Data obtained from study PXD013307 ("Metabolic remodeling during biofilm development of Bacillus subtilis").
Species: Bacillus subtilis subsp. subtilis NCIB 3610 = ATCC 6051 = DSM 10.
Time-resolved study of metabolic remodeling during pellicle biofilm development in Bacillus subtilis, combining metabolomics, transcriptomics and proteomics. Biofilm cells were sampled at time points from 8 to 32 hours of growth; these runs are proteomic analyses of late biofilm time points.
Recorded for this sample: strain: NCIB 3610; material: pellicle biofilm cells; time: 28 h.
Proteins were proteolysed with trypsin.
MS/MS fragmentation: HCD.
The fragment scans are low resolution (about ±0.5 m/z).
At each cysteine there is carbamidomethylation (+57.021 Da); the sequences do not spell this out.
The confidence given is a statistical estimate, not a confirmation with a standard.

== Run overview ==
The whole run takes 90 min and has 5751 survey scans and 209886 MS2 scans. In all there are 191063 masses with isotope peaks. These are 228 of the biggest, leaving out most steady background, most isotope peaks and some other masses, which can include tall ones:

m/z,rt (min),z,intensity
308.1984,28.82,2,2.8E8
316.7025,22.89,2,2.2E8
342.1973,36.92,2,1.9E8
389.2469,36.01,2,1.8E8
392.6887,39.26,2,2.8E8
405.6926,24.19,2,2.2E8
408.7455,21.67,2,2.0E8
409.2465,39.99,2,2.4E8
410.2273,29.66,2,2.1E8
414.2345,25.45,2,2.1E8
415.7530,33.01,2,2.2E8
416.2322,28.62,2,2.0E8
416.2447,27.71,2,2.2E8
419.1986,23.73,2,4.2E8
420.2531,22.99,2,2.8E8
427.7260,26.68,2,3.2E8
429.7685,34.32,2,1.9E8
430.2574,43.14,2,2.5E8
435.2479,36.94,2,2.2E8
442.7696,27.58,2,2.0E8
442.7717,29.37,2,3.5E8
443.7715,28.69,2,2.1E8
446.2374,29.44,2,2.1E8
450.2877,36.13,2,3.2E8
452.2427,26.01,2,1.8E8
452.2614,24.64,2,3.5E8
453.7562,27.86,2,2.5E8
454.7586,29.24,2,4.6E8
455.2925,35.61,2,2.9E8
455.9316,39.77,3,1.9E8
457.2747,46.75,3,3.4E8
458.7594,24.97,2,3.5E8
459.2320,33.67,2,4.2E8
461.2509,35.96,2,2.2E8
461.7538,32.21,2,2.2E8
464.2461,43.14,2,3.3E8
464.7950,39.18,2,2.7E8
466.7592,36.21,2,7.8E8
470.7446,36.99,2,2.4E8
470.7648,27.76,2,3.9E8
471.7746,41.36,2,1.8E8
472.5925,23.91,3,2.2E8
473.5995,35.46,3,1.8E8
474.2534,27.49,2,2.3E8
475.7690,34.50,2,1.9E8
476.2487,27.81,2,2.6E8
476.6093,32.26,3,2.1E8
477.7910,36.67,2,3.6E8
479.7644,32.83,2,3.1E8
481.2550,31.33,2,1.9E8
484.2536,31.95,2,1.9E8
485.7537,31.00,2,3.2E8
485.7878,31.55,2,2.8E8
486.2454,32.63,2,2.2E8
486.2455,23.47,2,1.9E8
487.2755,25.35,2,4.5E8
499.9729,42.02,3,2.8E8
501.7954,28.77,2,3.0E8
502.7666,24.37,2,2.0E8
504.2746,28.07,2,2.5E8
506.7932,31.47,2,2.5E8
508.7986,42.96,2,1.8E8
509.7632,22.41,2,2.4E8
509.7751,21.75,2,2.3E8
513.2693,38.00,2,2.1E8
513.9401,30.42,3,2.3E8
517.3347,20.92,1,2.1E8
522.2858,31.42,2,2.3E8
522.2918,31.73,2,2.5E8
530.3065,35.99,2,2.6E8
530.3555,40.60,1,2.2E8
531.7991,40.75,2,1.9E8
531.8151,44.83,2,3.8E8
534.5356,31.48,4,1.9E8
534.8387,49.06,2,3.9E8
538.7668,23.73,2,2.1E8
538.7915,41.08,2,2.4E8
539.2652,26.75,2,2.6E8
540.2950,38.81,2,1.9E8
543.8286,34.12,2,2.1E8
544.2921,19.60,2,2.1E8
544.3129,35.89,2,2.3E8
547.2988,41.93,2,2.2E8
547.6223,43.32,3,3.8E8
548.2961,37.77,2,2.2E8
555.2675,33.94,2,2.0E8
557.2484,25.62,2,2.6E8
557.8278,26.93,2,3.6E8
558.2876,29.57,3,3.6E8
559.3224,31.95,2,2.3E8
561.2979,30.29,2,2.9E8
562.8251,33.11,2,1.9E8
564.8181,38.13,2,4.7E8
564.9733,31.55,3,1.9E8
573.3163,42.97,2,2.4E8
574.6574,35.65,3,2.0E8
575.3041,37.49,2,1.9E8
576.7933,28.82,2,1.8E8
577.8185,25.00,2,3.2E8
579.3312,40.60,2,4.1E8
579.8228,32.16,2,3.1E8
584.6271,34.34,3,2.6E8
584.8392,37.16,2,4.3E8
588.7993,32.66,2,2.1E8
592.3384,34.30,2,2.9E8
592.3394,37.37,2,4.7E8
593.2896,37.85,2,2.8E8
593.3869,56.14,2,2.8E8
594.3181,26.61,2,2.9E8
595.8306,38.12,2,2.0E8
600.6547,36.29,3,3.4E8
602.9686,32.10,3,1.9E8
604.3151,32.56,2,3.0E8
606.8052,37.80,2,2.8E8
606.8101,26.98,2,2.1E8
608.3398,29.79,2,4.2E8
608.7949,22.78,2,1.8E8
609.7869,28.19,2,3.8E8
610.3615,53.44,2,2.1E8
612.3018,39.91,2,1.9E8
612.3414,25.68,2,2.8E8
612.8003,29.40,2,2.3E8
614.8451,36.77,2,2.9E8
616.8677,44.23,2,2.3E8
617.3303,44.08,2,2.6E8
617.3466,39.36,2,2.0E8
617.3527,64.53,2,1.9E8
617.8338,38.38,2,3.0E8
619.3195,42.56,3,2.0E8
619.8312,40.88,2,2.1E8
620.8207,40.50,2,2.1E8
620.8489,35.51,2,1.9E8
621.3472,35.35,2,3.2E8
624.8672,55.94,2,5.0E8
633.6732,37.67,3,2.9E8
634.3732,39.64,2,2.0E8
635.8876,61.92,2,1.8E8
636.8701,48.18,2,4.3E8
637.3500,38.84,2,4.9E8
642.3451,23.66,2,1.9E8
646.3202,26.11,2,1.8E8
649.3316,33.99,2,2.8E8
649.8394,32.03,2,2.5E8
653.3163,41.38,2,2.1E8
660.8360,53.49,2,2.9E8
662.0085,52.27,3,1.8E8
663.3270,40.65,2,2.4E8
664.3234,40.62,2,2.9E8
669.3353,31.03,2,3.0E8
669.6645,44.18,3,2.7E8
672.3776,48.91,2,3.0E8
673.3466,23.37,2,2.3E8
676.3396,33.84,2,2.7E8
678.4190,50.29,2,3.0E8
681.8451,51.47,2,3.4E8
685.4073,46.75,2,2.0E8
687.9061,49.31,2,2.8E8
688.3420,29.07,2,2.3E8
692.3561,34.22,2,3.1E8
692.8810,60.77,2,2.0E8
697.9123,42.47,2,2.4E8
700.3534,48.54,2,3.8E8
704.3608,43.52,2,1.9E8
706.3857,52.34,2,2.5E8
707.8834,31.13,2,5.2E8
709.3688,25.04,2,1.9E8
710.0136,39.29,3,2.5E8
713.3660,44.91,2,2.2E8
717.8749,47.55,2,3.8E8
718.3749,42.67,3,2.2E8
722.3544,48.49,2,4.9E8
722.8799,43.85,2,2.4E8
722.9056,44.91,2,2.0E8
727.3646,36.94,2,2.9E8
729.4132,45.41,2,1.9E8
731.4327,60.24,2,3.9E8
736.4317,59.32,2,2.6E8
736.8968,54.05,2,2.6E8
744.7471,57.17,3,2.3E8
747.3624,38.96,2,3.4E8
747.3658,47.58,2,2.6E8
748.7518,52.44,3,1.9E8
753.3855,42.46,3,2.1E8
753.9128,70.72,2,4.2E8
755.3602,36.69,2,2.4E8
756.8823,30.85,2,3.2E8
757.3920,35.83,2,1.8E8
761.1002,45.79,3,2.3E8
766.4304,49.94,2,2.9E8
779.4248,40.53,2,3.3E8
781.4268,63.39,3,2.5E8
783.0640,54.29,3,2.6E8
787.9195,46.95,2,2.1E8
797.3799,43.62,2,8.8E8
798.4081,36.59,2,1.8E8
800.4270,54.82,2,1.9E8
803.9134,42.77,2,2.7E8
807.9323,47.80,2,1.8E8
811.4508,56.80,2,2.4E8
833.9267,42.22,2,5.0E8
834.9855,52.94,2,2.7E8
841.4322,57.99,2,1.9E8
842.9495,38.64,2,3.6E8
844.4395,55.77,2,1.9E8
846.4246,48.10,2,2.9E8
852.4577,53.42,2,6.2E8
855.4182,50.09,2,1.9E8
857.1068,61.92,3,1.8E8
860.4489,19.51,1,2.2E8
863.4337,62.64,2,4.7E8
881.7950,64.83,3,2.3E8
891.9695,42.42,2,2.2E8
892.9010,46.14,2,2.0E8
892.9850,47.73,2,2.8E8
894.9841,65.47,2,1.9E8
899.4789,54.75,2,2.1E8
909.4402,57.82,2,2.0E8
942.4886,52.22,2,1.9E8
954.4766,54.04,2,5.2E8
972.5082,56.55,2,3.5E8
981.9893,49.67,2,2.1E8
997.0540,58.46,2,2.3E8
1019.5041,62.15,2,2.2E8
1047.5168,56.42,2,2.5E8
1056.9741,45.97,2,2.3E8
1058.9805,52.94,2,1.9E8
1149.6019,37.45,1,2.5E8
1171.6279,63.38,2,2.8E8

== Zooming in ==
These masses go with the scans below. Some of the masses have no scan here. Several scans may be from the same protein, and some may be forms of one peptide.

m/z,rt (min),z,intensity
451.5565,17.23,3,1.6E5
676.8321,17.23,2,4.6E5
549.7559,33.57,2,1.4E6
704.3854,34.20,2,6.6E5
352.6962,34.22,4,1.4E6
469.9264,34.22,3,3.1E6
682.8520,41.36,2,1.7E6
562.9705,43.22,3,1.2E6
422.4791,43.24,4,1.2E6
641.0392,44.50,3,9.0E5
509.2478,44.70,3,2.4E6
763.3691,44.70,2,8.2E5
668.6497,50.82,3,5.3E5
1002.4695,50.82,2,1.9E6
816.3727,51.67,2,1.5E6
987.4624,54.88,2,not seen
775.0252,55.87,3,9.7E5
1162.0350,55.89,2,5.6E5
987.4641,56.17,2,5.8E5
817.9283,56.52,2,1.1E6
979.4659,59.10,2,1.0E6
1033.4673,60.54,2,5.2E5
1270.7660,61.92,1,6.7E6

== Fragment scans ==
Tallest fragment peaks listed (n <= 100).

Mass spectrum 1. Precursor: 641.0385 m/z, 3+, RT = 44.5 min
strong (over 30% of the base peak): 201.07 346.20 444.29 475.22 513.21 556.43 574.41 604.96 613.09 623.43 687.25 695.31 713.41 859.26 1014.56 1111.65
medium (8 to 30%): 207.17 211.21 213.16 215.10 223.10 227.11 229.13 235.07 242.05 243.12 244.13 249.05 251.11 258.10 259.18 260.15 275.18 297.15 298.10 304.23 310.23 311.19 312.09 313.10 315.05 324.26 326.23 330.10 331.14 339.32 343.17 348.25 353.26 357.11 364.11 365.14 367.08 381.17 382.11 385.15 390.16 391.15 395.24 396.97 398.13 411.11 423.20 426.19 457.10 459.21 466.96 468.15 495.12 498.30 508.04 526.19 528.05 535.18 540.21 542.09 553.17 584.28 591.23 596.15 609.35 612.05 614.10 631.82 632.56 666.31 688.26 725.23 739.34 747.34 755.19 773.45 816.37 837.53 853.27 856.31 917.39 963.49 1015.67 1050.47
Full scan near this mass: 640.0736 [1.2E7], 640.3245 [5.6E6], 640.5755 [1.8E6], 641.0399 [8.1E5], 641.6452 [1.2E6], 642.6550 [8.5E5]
Assignment: TVKPVTSPPPSGSLEALLK (0.99)
From: Putative hydrolase YbfO (ybfO, O31455)
Interpreted peaks: 201.07 (b2+); 243.12 (y2-NH3+); 260.15 (y2+); 426.19 (b4+ or y4-H2O+); 444.29 (y4+); 459.21 (y9++); 508.04 (y10++); 556.43 (y11++); 574.41 (y17+++); 604.96 (y12++); 609.35 (b6-NH3+ or b13-H2O++); 713.41 (b7+); 773.45 (y7+); 1014.56 (y10+); 1015.67 (y10+ iso1); 1111.65 (y11+)

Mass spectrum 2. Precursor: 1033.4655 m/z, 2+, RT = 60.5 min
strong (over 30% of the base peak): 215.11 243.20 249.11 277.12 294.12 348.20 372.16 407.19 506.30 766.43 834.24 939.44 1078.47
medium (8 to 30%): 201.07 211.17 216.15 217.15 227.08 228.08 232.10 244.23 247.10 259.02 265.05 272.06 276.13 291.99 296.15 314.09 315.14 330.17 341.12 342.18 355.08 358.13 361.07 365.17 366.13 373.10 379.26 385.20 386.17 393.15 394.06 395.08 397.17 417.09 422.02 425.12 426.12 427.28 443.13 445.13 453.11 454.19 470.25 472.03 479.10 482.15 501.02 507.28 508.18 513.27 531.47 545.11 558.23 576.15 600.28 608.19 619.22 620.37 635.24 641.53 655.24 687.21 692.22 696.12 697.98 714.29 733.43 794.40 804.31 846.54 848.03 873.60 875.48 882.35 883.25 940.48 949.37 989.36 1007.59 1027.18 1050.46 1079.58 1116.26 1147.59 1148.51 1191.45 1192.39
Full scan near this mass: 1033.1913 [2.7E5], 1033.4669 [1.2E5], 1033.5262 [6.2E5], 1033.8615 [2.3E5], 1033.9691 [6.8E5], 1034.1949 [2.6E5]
Assignment: LEEYPENIEDFSFFMR (0.99)
From: Putative hydrolase YbfO (ybfO, O31455)
Interpreted peaks: 215.11 (a2+); 243.20 (b2+); 372.16 (b3+); 373.10 (b3+ iso1); 453.11 (y3+); 600.28 (y4+); 687.21 (y5+); 766.43 (y12++); 834.24 (y6+); 848.03 (y13++); 875.48 (b7+); 949.37 (y7+); 1078.47 (y8+); 1079.58 (y8+ iso1); 1191.45 (y9+); 1192.39 (y9+ iso1)

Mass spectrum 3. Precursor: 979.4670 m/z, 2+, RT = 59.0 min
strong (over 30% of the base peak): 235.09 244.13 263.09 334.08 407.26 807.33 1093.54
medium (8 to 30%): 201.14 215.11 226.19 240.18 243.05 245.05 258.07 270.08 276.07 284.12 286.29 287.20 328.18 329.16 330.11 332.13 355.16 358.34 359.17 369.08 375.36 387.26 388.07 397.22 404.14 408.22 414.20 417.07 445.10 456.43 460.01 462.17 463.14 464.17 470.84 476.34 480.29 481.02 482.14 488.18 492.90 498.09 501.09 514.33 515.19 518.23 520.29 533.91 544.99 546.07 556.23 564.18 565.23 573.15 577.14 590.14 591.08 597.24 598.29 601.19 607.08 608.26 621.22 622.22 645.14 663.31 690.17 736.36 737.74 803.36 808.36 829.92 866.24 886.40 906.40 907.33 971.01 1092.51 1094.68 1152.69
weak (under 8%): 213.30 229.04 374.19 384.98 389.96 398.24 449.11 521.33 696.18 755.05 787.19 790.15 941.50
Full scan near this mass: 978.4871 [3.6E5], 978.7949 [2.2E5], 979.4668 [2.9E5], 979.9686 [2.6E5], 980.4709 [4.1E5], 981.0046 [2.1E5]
Assignment: MMAEQFQWVADTLYPK (0.99)
From: Putative hydrolase YbfO (ybfO, O31455)
Interpreted peaks: 235.09 (a2+); 244.13 (y2+); 263.09 (b2+); 334.08 (b3+); 407.26 (y3+); 408.22 (y3+ iso1); 445.10 (b4-H2O+); 463.14 (b4+); 520.29 (y4+); 573.15 (b5-H2O+); 591.08 (b5+); 621.22 (y5+); 622.22 (y5+ iso1); 736.36 (y6+); 807.33 (y7+); 866.24 (b7+); 906.40 (y8+); 907.33 (y8+ iso1); 1092.51 (y9+)

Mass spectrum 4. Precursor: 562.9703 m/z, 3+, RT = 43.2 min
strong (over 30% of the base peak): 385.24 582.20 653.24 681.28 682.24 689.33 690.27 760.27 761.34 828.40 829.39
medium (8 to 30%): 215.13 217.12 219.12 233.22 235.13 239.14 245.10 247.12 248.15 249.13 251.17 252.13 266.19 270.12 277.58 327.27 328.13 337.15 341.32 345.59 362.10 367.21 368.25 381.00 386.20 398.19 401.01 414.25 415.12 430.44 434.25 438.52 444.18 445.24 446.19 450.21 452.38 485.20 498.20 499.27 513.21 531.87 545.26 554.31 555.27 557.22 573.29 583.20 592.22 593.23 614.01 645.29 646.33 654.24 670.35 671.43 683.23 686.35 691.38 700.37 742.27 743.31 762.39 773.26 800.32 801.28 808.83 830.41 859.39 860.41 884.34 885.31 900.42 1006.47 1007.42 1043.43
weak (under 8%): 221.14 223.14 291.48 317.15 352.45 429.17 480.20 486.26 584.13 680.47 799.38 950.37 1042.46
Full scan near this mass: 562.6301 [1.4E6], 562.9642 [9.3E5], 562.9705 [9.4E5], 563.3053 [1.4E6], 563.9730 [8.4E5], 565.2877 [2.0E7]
Assignment: AADRPAVFVDFLHTK (0.99)
From: Putative hydrolase YbfO (ybfO, O31455)
Interpreted peaks: 248.15 (y2+); 291.48 (b6++); 341.32 (b7++); 385.24 (y3+); 386.20 (y3+ iso1); 430.44 (y7++); 480.20 (y4-H2O+); 498.20 (y4+); 582.20 (b6+); 583.20 (b6+ iso1); 645.29 (y5+); 646.33 (y5+ iso1); 681.28 (b7+); 682.24 (b7+ iso1); 742.27 (y6-H2O+); 760.27 (y6+); 761.34 (y6+ iso1); 799.38 (y14-H2O++); 828.40 (b8+); 829.39 (b8+ iso1); 859.39 (y7+); 1006.47 (y8+); 1007.42 (y8+ iso1); 1042.46 (b10+)

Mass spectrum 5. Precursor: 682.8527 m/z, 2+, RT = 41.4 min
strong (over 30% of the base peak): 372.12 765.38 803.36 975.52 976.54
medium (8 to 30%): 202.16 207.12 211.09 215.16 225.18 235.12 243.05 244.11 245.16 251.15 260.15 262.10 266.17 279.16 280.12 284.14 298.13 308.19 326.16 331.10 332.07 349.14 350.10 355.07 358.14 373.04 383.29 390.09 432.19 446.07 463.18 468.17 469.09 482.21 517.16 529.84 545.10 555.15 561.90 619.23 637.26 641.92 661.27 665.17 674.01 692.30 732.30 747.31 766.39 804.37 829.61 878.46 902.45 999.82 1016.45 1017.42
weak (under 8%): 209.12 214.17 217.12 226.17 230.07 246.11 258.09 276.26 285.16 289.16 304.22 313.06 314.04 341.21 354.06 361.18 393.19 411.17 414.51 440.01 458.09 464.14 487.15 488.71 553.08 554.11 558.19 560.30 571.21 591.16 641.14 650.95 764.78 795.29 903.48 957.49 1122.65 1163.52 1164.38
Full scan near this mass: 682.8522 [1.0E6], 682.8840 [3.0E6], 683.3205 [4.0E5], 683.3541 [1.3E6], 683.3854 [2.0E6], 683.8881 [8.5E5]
Assignment: NSFNVAATQWVK (0.99)
From: Putative hydrolase YbfO (ybfO, O31455)
Interpreted peaks: 202.16 (b2+); 246.11 (y2+); 331.10 (b3-H2O+); 349.14 (b3+); 432.19 (y3+); 446.07 (b4-NH3+); 463.18 (b4+); 545.10 (b5-NH3+); 560.30 (y4+); 661.27 (y5+); 674.01 (precursor-H2O++); 732.30 (y6+); 803.36 (y7+); 804.37 (y7+ iso1); 902.45 (y8+); 903.48 (y8+ iso1); 1016.45 (y9+); 1017.42 (y9+ iso1); 1163.52 (y10+)

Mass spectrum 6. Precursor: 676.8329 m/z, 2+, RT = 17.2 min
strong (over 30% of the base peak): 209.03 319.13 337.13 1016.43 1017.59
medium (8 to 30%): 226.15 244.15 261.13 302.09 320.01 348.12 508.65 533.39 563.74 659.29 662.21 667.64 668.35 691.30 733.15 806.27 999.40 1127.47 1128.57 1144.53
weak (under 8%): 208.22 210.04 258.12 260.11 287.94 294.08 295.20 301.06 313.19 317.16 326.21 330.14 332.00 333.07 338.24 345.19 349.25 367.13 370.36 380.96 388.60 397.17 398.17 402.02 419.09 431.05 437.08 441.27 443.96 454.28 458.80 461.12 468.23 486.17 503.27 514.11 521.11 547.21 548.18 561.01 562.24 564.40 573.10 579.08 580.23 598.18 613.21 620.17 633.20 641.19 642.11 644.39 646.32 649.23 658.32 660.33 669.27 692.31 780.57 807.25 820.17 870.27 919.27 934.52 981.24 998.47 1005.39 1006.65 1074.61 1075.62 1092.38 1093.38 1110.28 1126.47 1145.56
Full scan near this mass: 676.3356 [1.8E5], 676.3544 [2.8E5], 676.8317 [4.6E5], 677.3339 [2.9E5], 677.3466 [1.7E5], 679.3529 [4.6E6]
Assignment: HAQPLDASNASNK (0.99)
From: Putative hydrolase YbfO (ybfO, O31455)
Interpreted peaks: 209.03 (b2+); 244.15 (y2-NH3+); 261.13 (y2+); 319.13 (b3-H2O+); 330.14 (y3-H2O+); 337.13 (b3+); 348.12 (y3+); 419.09 (y4+); 508.65 (y10++); 533.39 (y5+); 547.21 (b5+); 548.18 (b5+ iso1); 563.74 (y11-H2O++); 620.17 (y6+); 662.21 (b6+); 667.64 (precursor-H2O++); 691.30 (y7+); 692.31 (y7+ iso1); 806.27 (y8+); 807.25 (y8+ iso1); 934.52 (b9+); 998.47 (y10-H2O+); 999.40 (y10-NH3+); 1005.39 (b10+); 1016.43 (y10+); 1017.59 (y10+ iso1); 1092.38 (b11+); 1093.38 (b11+ iso1); 1126.47 (y11-H2O+); 1127.47 (y11-NH3+); 1128.57 (y11-NH3+ iso1); 1144.53 (y11+); 1145.56 (y11+ iso1)

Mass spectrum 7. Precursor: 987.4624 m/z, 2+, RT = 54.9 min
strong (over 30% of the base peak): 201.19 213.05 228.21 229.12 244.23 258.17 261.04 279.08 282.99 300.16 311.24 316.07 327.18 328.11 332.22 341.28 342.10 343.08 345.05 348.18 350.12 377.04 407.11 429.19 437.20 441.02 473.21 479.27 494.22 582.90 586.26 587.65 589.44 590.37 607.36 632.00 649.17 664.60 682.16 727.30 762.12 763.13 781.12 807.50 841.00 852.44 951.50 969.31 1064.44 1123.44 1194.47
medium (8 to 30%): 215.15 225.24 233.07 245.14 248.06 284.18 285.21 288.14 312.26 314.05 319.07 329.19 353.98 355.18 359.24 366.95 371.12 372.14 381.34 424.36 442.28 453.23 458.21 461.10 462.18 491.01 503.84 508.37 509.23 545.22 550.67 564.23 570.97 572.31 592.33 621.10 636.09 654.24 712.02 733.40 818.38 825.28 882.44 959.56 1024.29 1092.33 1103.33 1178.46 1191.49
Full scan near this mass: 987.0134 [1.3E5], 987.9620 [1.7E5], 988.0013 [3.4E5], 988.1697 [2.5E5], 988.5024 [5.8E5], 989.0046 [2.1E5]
Relative to scan 3, this peptide measures about 15.99 Da heavier. Recurring here: that scan's y2+, y3+ and y7+. Shifted by that mass: that scan's b2+ to 279.08, b3+ to 350.12, b4+ to 479.27, b5+ to 607.36, b7+ to 882.44.
Assignment: M[+15.9949]MAEQFQWVADTLYPK (0.60); or MM[+15.9949]AEQFQWVADTLYPK (0.25)
The doubt is over which residue is modified.
From: Putative hydrolase YbfO (ybfO, O31455)
Interpreted peaks (first sequence): 244.23 (y2+); 261.04 (b2-H2O+); 279.08 (b2+); 332.22 (b3-H2O+); 350.12 (b3+); 407.11 (y3+); 461.10 (b4-H2O+); 479.27 (b4+); 607.36 (b5+); 807.50 (y7+); 882.44 (b7+)

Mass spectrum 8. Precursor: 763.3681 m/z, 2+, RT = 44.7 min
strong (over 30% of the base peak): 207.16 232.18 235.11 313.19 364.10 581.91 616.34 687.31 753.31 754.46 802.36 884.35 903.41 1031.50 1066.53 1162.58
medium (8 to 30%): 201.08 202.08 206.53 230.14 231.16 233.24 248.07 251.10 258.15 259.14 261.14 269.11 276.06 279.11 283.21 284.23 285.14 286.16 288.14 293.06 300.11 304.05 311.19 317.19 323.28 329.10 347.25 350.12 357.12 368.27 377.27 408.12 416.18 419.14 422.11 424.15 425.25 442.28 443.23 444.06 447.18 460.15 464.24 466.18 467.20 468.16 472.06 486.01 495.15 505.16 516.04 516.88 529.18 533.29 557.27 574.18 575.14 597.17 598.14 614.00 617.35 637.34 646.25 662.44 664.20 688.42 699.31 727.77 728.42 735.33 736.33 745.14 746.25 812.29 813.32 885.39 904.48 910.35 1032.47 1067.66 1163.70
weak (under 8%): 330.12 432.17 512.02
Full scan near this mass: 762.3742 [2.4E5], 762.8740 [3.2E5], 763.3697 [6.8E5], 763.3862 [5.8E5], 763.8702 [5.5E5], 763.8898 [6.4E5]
Assignment: AYEMFMHSLQLR (0.99)
From: Putative hydrolase YbfO (ybfO, O31455)
Interpreted peaks: 207.16 (a2+); 235.11 (b2+); 288.14 (y2+); 364.10 (b3+); 377.27 (y6++); 416.18 (y3+); 495.15 (b4+); 529.18 (y4+); 581.91 (y9++); 616.34 (y5+); 617.35 (y5+ iso1); 646.25 (y10++); 727.77 (y11++); 753.31 (y6+); 884.35 (y7+); 885.39 (y7+ iso1); 910.35 (b7+); 1031.50 (y8+); 1032.47 (y8+ iso1); 1162.58 (y9+); 1163.70 (y9+ iso1)

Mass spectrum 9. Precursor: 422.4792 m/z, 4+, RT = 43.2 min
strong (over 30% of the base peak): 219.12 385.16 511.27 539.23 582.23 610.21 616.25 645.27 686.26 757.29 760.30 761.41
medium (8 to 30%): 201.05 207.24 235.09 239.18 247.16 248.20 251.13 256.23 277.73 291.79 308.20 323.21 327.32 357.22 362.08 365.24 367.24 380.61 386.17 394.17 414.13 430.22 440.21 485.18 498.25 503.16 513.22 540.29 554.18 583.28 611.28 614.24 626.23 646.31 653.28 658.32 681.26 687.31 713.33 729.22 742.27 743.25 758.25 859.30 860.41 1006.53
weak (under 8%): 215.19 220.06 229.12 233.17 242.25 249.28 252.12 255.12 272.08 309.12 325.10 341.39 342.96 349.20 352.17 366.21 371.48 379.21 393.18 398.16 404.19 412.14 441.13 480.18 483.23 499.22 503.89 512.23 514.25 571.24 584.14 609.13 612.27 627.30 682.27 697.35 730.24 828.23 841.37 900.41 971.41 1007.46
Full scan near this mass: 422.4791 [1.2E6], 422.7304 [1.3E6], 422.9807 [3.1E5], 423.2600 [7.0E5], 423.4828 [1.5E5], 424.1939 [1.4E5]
The same neutral mass as scan 4, at another charge and at about the same time. The peaks in common include scan 4's b7+, y2+, y3+, y4+, y5+, y6+, y7++ and y8+.
Assignment: AADRPAVFVDFLHTK (0.99)
From: Putative hydrolase YbfO (ybfO, O31455)
Interpreted peaks: 248.20 (y2+); 256.23 (b5++); 291.79 (b6++); 323.21 (y5++); 380.61 (y6++); 385.16 (y3+); 386.17 (y3+ iso1); 414.13 (b4+); 430.22 (y7++); 480.18 (y4-H2O+); 483.23 (a5+); 498.25 (y4+); 499.22 (y4+ iso1); 503.89 (y8++); 511.27 (b5+); 512.23 (b5+ iso1); 539.23 (y14+++); 582.23 (b6+); 583.28 (b6+ iso1); 645.27 (y5+); 646.31 (y5+ iso1); 681.26 (b7+); 682.27 (b7+ iso1); 742.27 (y6-H2O+); 743.25 (y6-H2O+ iso1); 760.30 (y6+); 761.41 (y6+ iso1); 841.37 (y7-H2O+); 1006.53 (y8+); 1007.46 (y8+ iso1)

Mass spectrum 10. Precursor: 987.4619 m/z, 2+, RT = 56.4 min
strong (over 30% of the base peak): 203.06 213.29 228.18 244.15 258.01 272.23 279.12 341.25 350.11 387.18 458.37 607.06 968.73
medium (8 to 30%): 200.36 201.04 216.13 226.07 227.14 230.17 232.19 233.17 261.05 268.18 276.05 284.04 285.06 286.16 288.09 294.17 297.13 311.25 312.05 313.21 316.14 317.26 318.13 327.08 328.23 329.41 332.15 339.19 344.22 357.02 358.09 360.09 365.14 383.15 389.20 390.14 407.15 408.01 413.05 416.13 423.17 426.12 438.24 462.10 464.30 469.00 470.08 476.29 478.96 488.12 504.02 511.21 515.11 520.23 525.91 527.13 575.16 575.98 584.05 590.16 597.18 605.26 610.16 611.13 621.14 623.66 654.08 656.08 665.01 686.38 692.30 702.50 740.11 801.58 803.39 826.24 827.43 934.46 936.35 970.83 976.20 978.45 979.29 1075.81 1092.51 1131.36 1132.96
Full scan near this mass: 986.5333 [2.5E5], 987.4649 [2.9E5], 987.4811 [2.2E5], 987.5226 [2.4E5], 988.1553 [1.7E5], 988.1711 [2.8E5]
Relative to scan 3, this peptide measures about 15.99 Da heavier. Recurring here: that scan's y2+, y3+, y4+ and y9+. Moved by the same mass: that scan's b2+ to 279.12, b3+ to 350.11, b4+ to 478.96, b5+ to 607.06.
Assignment: M[+15.9949]MAEQFQWVADTLYPK (0.60); or MM[+15.9949]AEQFQWVADTLYPK (0.35)
The doubt is over which residue is modified.
From: Putative hydrolase YbfO (ybfO, O31455)
Interpreted peaks (first sequence): 244.15 (y2+); 261.05 (b2-H2O+); 279.12 (b2+); 332.15 (b3-H2O+); 350.11 (b3+); 389.20 (y3-H2O+); 407.15 (y3+); 478.96 (b4+); 520.23 (y4+); 590.16 (b5-NH3+); 607.06 (b5+); 978.45 (precursor-H2O++); 1092.51 (y9+)

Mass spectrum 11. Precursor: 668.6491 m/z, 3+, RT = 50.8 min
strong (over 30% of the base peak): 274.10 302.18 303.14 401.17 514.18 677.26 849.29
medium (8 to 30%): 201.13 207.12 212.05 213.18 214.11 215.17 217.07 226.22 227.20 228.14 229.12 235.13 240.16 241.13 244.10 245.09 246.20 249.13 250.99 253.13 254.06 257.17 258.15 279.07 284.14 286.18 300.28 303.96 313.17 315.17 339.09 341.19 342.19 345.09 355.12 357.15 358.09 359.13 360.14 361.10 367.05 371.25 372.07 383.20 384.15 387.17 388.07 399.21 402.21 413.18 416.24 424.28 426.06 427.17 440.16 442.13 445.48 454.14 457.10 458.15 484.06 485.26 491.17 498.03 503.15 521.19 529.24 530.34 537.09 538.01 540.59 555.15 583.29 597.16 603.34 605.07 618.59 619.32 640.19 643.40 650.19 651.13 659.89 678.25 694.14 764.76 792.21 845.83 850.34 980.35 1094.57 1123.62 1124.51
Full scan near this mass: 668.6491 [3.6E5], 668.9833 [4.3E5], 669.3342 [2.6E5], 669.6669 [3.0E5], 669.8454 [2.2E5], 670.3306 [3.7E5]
Assignment: DWVQLNGPNMGDYLPER (0.99)
From: Putative hydrolase YbfO (ybfO, O31455)
Interpreted peaks: 274.10 (a2+); 302.18 (b2+); 401.17 (y3+); 402.21 (y3+ iso1); 514.18 (y4+); 529.24 (b4+); 677.26 (y5+); 678.25 (y5+ iso1); 792.21 (y6+); 849.29 (y7+); 850.34 (y7+ iso1); 980.35 (y8+); 1094.57 (y9+)

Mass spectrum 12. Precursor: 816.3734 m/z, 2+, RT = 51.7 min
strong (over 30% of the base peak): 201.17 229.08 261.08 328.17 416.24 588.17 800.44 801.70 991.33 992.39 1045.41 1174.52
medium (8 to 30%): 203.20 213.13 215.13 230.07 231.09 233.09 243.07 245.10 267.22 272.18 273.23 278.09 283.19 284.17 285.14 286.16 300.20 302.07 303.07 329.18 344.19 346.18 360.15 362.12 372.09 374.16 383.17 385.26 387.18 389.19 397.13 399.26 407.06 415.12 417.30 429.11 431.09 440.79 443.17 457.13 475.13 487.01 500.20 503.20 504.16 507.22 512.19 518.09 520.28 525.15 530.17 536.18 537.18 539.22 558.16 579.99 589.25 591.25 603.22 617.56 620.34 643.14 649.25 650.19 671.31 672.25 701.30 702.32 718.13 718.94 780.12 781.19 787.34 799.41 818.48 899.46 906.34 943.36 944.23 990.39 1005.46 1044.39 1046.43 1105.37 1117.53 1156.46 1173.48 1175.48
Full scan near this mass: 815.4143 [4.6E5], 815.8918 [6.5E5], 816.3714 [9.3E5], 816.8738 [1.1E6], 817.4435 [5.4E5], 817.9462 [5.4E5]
Assignment: IDVMETYMLEEMK (0.99)
From: Putative hydrolase YbfO (ybfO, O31455)
Interpreted peaks: 201.17 (a2+); 229.08 (b2+); 261.08 (y2-NH3+); 278.09 (y2+); 300.20 (a3+); 328.17 (b3+); 407.06 (y3+); 536.18 (y4+); 588.17 (b5+); 649.25 (y5+); 943.36 (y7+); 1044.39 (y8+); 1156.46 (y9-NH3+); 1173.48 (y9+)

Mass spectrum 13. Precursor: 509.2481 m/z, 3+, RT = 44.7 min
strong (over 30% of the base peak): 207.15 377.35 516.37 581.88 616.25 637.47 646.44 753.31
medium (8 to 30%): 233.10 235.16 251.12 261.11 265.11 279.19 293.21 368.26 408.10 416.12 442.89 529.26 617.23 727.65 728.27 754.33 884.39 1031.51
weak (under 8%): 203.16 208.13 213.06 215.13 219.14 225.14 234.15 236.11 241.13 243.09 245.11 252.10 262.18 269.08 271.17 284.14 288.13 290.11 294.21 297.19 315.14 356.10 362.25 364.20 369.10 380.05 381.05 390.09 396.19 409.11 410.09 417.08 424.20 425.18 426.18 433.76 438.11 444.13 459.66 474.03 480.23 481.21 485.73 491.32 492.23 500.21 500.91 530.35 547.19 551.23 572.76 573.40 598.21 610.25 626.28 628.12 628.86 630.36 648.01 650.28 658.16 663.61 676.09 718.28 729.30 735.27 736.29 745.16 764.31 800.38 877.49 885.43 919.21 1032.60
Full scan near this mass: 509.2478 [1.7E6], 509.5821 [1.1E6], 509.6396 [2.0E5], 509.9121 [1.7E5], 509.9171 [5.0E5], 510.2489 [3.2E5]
Same neutral mass as scan 8, in a different charge state and at about the same time. Recurring here: that scan's y5+, y6+, y6++, y7+, y8+, y9++, y10++ and y11++.
Assignment: AYEMFMHSLQLR (0.99)
From: Putative hydrolase YbfO (ybfO, O31455)
Interpreted peaks: 207.15 (a2+); 235.16 (b2+); 265.11 (y4++); 288.13 (y2+); 368.26 (y6-H2O++); 377.35 (y6++); 416.12 (y3+); 417.08 (y3+ iso1); 442.89 (y7++); 516.37 (y8++); 529.26 (y4+); 530.35 (y4+ iso1); 581.88 (y9++); 616.25 (y5+); 617.23 (y5+ iso1); 637.47 (y10-H2O++); 646.44 (y10++); 728.27 (y11++); 753.31 (y6+); 754.33 (y6+ iso1); 884.39 (y7+); 885.43 (y7+ iso1); 1031.51 (y8+); 1032.60 (y8+ iso1)

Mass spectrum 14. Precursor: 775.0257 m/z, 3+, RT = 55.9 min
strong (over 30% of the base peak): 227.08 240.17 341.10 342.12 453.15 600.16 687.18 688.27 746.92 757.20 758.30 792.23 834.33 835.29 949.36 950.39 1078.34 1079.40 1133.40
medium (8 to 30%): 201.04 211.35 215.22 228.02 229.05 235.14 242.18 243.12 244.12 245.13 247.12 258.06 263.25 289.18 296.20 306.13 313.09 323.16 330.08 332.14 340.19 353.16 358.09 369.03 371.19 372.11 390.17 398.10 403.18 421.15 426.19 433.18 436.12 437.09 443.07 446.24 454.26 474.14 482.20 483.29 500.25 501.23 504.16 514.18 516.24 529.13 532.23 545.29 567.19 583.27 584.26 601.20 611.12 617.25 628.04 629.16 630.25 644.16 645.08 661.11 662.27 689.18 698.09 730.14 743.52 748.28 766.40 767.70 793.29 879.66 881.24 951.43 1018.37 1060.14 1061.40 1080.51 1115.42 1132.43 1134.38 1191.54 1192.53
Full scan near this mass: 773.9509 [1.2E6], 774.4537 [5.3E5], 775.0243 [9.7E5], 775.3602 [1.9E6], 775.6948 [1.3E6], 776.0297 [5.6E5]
Relative to scan 2, this peptide measures about 257.14 Da heavier. The peaks in common include that scan's y3+, y4+, y5+, y6+, y7+, y8+, y9+ and y12++. Moved by the same mass: scan 2's b2+ to 500.25 (b4+ here), b7+ to 1132.43 (b9+ here).
Assignment: EKLEEYPENIEDFSFFMR (0.99)
From: Putative hydrolase YbfO (ybfO, O31455)
Interpreted peaks: 227.08 (y3++); 258.06 (b2+); 306.13 (y2+); 353.16 (b3-H2O+); 371.19 (b3+); 453.15 (y3+); 482.20 (b4-H2O+); 500.25 (b4+); 600.16 (y4+); 601.20 (y4+ iso1); 687.18 (y5+); 688.27 (y5+ iso1); 766.40 (y12++); 792.23 (b6+); 793.29 (b6+ iso1); 834.33 (y6+); 835.29 (y6+ iso1); 949.36 (y7+); 950.39 (y7+ iso1); 1018.37 (b8+); 1078.34 (y8+); 1132.43 (b9+); 1191.54 (y9+); 1192.53 (y9+ iso1)

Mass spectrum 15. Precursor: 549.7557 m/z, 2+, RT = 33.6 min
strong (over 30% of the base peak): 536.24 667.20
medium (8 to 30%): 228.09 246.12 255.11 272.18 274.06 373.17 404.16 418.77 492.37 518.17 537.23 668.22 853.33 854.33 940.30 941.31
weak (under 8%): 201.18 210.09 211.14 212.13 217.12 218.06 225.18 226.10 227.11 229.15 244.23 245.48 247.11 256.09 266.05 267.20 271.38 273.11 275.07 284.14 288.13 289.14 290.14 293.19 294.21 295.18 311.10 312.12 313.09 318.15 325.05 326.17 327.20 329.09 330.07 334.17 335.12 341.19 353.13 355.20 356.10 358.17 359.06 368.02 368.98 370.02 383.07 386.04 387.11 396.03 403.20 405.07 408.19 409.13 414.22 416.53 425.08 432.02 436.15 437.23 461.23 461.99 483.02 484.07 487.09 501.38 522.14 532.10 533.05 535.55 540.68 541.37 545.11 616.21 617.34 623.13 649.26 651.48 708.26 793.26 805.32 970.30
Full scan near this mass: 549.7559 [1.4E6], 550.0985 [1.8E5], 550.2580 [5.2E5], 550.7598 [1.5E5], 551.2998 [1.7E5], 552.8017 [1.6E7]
Assignment: GTSWMYTPR (0.95)
From: Putative hydrolase YbfO (ybfO, O31455)
Interpreted peaks: 218.06 (a3+); 228.09 (b3-H2O+); 246.12 (b3+); 255.11 (y2-NH3+); 272.18 (y2+); 355.20 (y3-H2O+); 373.17 (y3+); 404.16 (a4+); 518.17 (y4-H2O+); 536.24 (y4+); 537.23 (y4+ iso1); 649.26 (y5-H2O+); 667.20 (y5+); 668.22 (y5+ iso1); 708.26 (b6-H2O+); 853.33 (y6+); 854.33 (y6+ iso1); 940.30 (y7+); 941.31 (y7+ iso1)

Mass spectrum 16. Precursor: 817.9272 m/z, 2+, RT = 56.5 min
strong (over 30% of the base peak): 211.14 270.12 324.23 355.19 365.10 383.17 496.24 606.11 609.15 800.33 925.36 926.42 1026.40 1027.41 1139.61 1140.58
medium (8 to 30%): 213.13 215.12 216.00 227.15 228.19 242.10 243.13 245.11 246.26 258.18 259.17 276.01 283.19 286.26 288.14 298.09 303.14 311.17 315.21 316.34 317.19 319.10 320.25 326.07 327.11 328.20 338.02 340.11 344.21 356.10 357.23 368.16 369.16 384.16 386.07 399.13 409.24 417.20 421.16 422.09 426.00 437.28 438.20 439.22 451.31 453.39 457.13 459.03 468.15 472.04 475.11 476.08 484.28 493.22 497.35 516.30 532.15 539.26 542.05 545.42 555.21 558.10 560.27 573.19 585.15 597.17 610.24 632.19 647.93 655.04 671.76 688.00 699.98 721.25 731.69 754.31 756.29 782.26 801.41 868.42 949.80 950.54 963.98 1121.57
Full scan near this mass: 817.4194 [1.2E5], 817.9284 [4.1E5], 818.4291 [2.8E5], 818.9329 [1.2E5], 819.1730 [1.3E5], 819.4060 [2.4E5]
Assignment: GDPLILTGFDIQSMK (0.99)
From: Putative hydrolase YbfO (ybfO, O31455)
Interpreted peaks: 242.10 (a3+); 270.12 (b3+); 365.10 (y3+); 383.17 (b4+); 384.16 (b4+ iso1); 493.22 (y4+); 496.24 (b5+); 497.35 (b5+ iso1); 606.11 (y5+); 609.15 (b6+); 610.24 (b6+ iso1); 721.25 (y6+); 868.42 (y7+); 925.36 (y8+); 926.42 (y8+ iso1); 1026.40 (y9+); 1027.41 (y9+ iso1); 1139.61 (y10+); 1140.58 (y10+ iso1)

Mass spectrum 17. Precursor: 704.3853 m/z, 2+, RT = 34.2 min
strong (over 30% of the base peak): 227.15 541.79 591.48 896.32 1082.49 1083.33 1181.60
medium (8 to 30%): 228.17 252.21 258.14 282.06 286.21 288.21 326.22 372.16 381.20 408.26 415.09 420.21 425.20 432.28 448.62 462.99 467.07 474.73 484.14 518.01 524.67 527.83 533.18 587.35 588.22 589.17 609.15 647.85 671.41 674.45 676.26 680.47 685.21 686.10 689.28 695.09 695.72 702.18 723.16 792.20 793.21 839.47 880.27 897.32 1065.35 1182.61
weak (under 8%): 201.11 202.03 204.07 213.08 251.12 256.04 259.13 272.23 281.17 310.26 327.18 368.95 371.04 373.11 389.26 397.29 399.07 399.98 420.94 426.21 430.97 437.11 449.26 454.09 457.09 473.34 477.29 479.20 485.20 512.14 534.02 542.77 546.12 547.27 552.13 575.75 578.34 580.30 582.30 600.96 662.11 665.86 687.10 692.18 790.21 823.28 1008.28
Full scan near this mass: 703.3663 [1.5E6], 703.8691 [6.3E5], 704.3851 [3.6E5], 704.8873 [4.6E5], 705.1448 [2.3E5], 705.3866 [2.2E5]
Assignment: IIVWGHNYHLR (0.99)
From: Putative hydrolase YbfO (ybfO, O31455)
Interpreted peaks: 227.15 (b2+); 288.21 (y2+); 326.22 (b3+); 420.21 (y6++); 425.20 (y3+); 541.79 (y8++); 588.22 (y4+); 591.48 (y9++); 647.85 (y10++); 839.47 (y6+); 896.32 (y7+); 897.32 (y7+ iso1); 1082.49 (y8+); 1083.33 (y8+ iso1); 1181.60 (y9+); 1182.61 (y9+ iso1)

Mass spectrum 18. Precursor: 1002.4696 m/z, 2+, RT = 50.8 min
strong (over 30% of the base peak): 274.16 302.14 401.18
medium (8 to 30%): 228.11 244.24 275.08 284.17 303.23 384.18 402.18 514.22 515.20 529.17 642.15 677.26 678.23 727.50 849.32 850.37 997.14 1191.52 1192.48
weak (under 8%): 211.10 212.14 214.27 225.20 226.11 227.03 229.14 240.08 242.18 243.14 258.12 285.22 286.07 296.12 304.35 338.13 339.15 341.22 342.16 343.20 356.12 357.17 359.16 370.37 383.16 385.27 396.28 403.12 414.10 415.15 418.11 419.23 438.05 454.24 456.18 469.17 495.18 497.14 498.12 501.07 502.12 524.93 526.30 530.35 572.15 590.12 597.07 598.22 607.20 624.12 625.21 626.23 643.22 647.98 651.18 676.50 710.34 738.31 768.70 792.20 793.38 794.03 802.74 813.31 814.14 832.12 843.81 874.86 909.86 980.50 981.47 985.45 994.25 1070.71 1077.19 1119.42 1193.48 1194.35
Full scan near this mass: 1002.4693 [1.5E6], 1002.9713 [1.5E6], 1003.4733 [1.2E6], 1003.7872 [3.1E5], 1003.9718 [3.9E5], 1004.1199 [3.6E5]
Same neutral mass as scan 11, in a different charge state and at about the same time. Shared peaks include that scan's b2+, b4+, y3+, y4+, y5+ and y7+.
Assignment: DWVQLNGPNMGDYLPER (0.99)
From: Putative hydrolase YbfO (ybfO, O31455)
Interpreted peaks: 274.16 (a2+); 284.17 (b2-H2O+); 302.14 (b2+); 384.18 (y3-NH3+ or b3-NH3+); 401.18 (y3+); 402.18 (y3+ iso1); 514.22 (y4+); 529.17 (b4+); 625.21 (b5-NH3+); 642.15 (b5+); 643.22 (b5+ iso1); 677.26 (y5+); 678.23 (y5+ iso1); 813.31 (b7+); 849.32 (y7+); 850.37 (y7+ iso1); 1191.52 (y10+)

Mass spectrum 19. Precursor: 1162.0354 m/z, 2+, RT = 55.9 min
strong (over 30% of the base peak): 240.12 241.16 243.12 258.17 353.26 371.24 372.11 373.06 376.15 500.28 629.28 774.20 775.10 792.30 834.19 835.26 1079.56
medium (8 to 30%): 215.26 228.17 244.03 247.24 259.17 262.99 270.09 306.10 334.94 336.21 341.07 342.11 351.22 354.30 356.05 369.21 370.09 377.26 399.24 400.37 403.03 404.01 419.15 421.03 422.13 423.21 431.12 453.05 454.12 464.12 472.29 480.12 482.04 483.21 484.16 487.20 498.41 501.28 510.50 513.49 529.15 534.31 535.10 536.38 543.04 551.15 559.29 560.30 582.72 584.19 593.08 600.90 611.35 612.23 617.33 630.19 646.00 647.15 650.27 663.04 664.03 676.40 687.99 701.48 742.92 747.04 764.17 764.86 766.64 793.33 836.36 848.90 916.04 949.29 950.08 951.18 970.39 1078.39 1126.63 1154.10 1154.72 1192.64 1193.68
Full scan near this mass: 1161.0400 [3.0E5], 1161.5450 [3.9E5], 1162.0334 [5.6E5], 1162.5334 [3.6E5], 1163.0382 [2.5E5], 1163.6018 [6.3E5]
The same neutral mass as scan 14, at another charge and at about the same time. Recurring here: that scan's b2+, b3+, b4+, b6+, y2+, y6+, y7+ and y8+.
Assignment: EKLEEYPENIEDFSFFMR (0.99)
From: Putative hydrolase YbfO (ybfO, O31455)
Interpreted peaks: 240.12 (b2-H2O+); 258.17 (b2+); 306.10 (y2+); 353.26 (b3-H2O+); 371.24 (b3+); 472.29 (a4+); 500.28 (b4+); 611.35 (b5-H2O+); 629.28 (b5+); 630.19 (b5+ iso1); 792.30 (b6+); 834.19 (y6+); 949.29 (y7+); 1078.39 (y8+)

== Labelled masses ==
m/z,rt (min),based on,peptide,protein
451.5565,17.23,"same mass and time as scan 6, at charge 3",HAQPLDASNASNK,ybfO
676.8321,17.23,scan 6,HAQPLDASNASNK,ybfO
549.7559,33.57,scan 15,GTSWMYTPR,ybfO
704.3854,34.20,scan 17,IIVWGHNYHLR,ybfO
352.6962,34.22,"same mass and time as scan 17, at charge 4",IIVWGHNYHLR,ybfO
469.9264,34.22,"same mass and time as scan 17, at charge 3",IIVWGHNYHLR,ybfO
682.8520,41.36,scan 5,NSFNVAATQWVK,ybfO
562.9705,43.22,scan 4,AADRPAVFVDFLHTK,ybfO
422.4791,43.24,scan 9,AADRPAVFVDFLHTK,ybfO
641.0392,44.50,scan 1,TVKPVTSPPPSGSLEALLK,ybfO
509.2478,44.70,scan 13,AYEMFMHSLQLR,ybfO
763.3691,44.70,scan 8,AYEMFMHSLQLR,ybfO
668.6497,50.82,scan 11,DWVQLNGPNMGDYLPER,ybfO
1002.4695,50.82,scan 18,DWVQLNGPNMGDYLPER,ybfO
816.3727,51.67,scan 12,IDVMETYMLEEMK,ybfO
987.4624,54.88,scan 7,M[+15.9949]MAEQFQWVADTLYPK (site uncertain),ybfO
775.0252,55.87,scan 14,EKLEEYPENIEDFSFFMR,ybfO
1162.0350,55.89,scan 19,EKLEEYPENIEDFSFFMR,ybfO
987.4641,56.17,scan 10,M[+15.9949]MAEQFQWVADTLYPK (site uncertain),ybfO
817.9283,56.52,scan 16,GDPLILTGFDIQSMK,ybfO
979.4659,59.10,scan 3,MMAEQFQWVADTLYPK,ybfO
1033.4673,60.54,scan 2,LEEYPENIEDFSFFMR,ybfO
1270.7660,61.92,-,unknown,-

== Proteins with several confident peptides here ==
- Scans 1, 2, 3, 4, 5, 6, 7, 8, 9, 10, 11, 12, 13, 14, 15, 16, 17, 18 and 19: 13 peptides of Putative hydrolase YbfO (ybfO, O31455). These scans cover residues 42-54, 153-179, 244-286, 289-304, 307-317, 326-342, 367-400 and 404-412 of its 446 residues.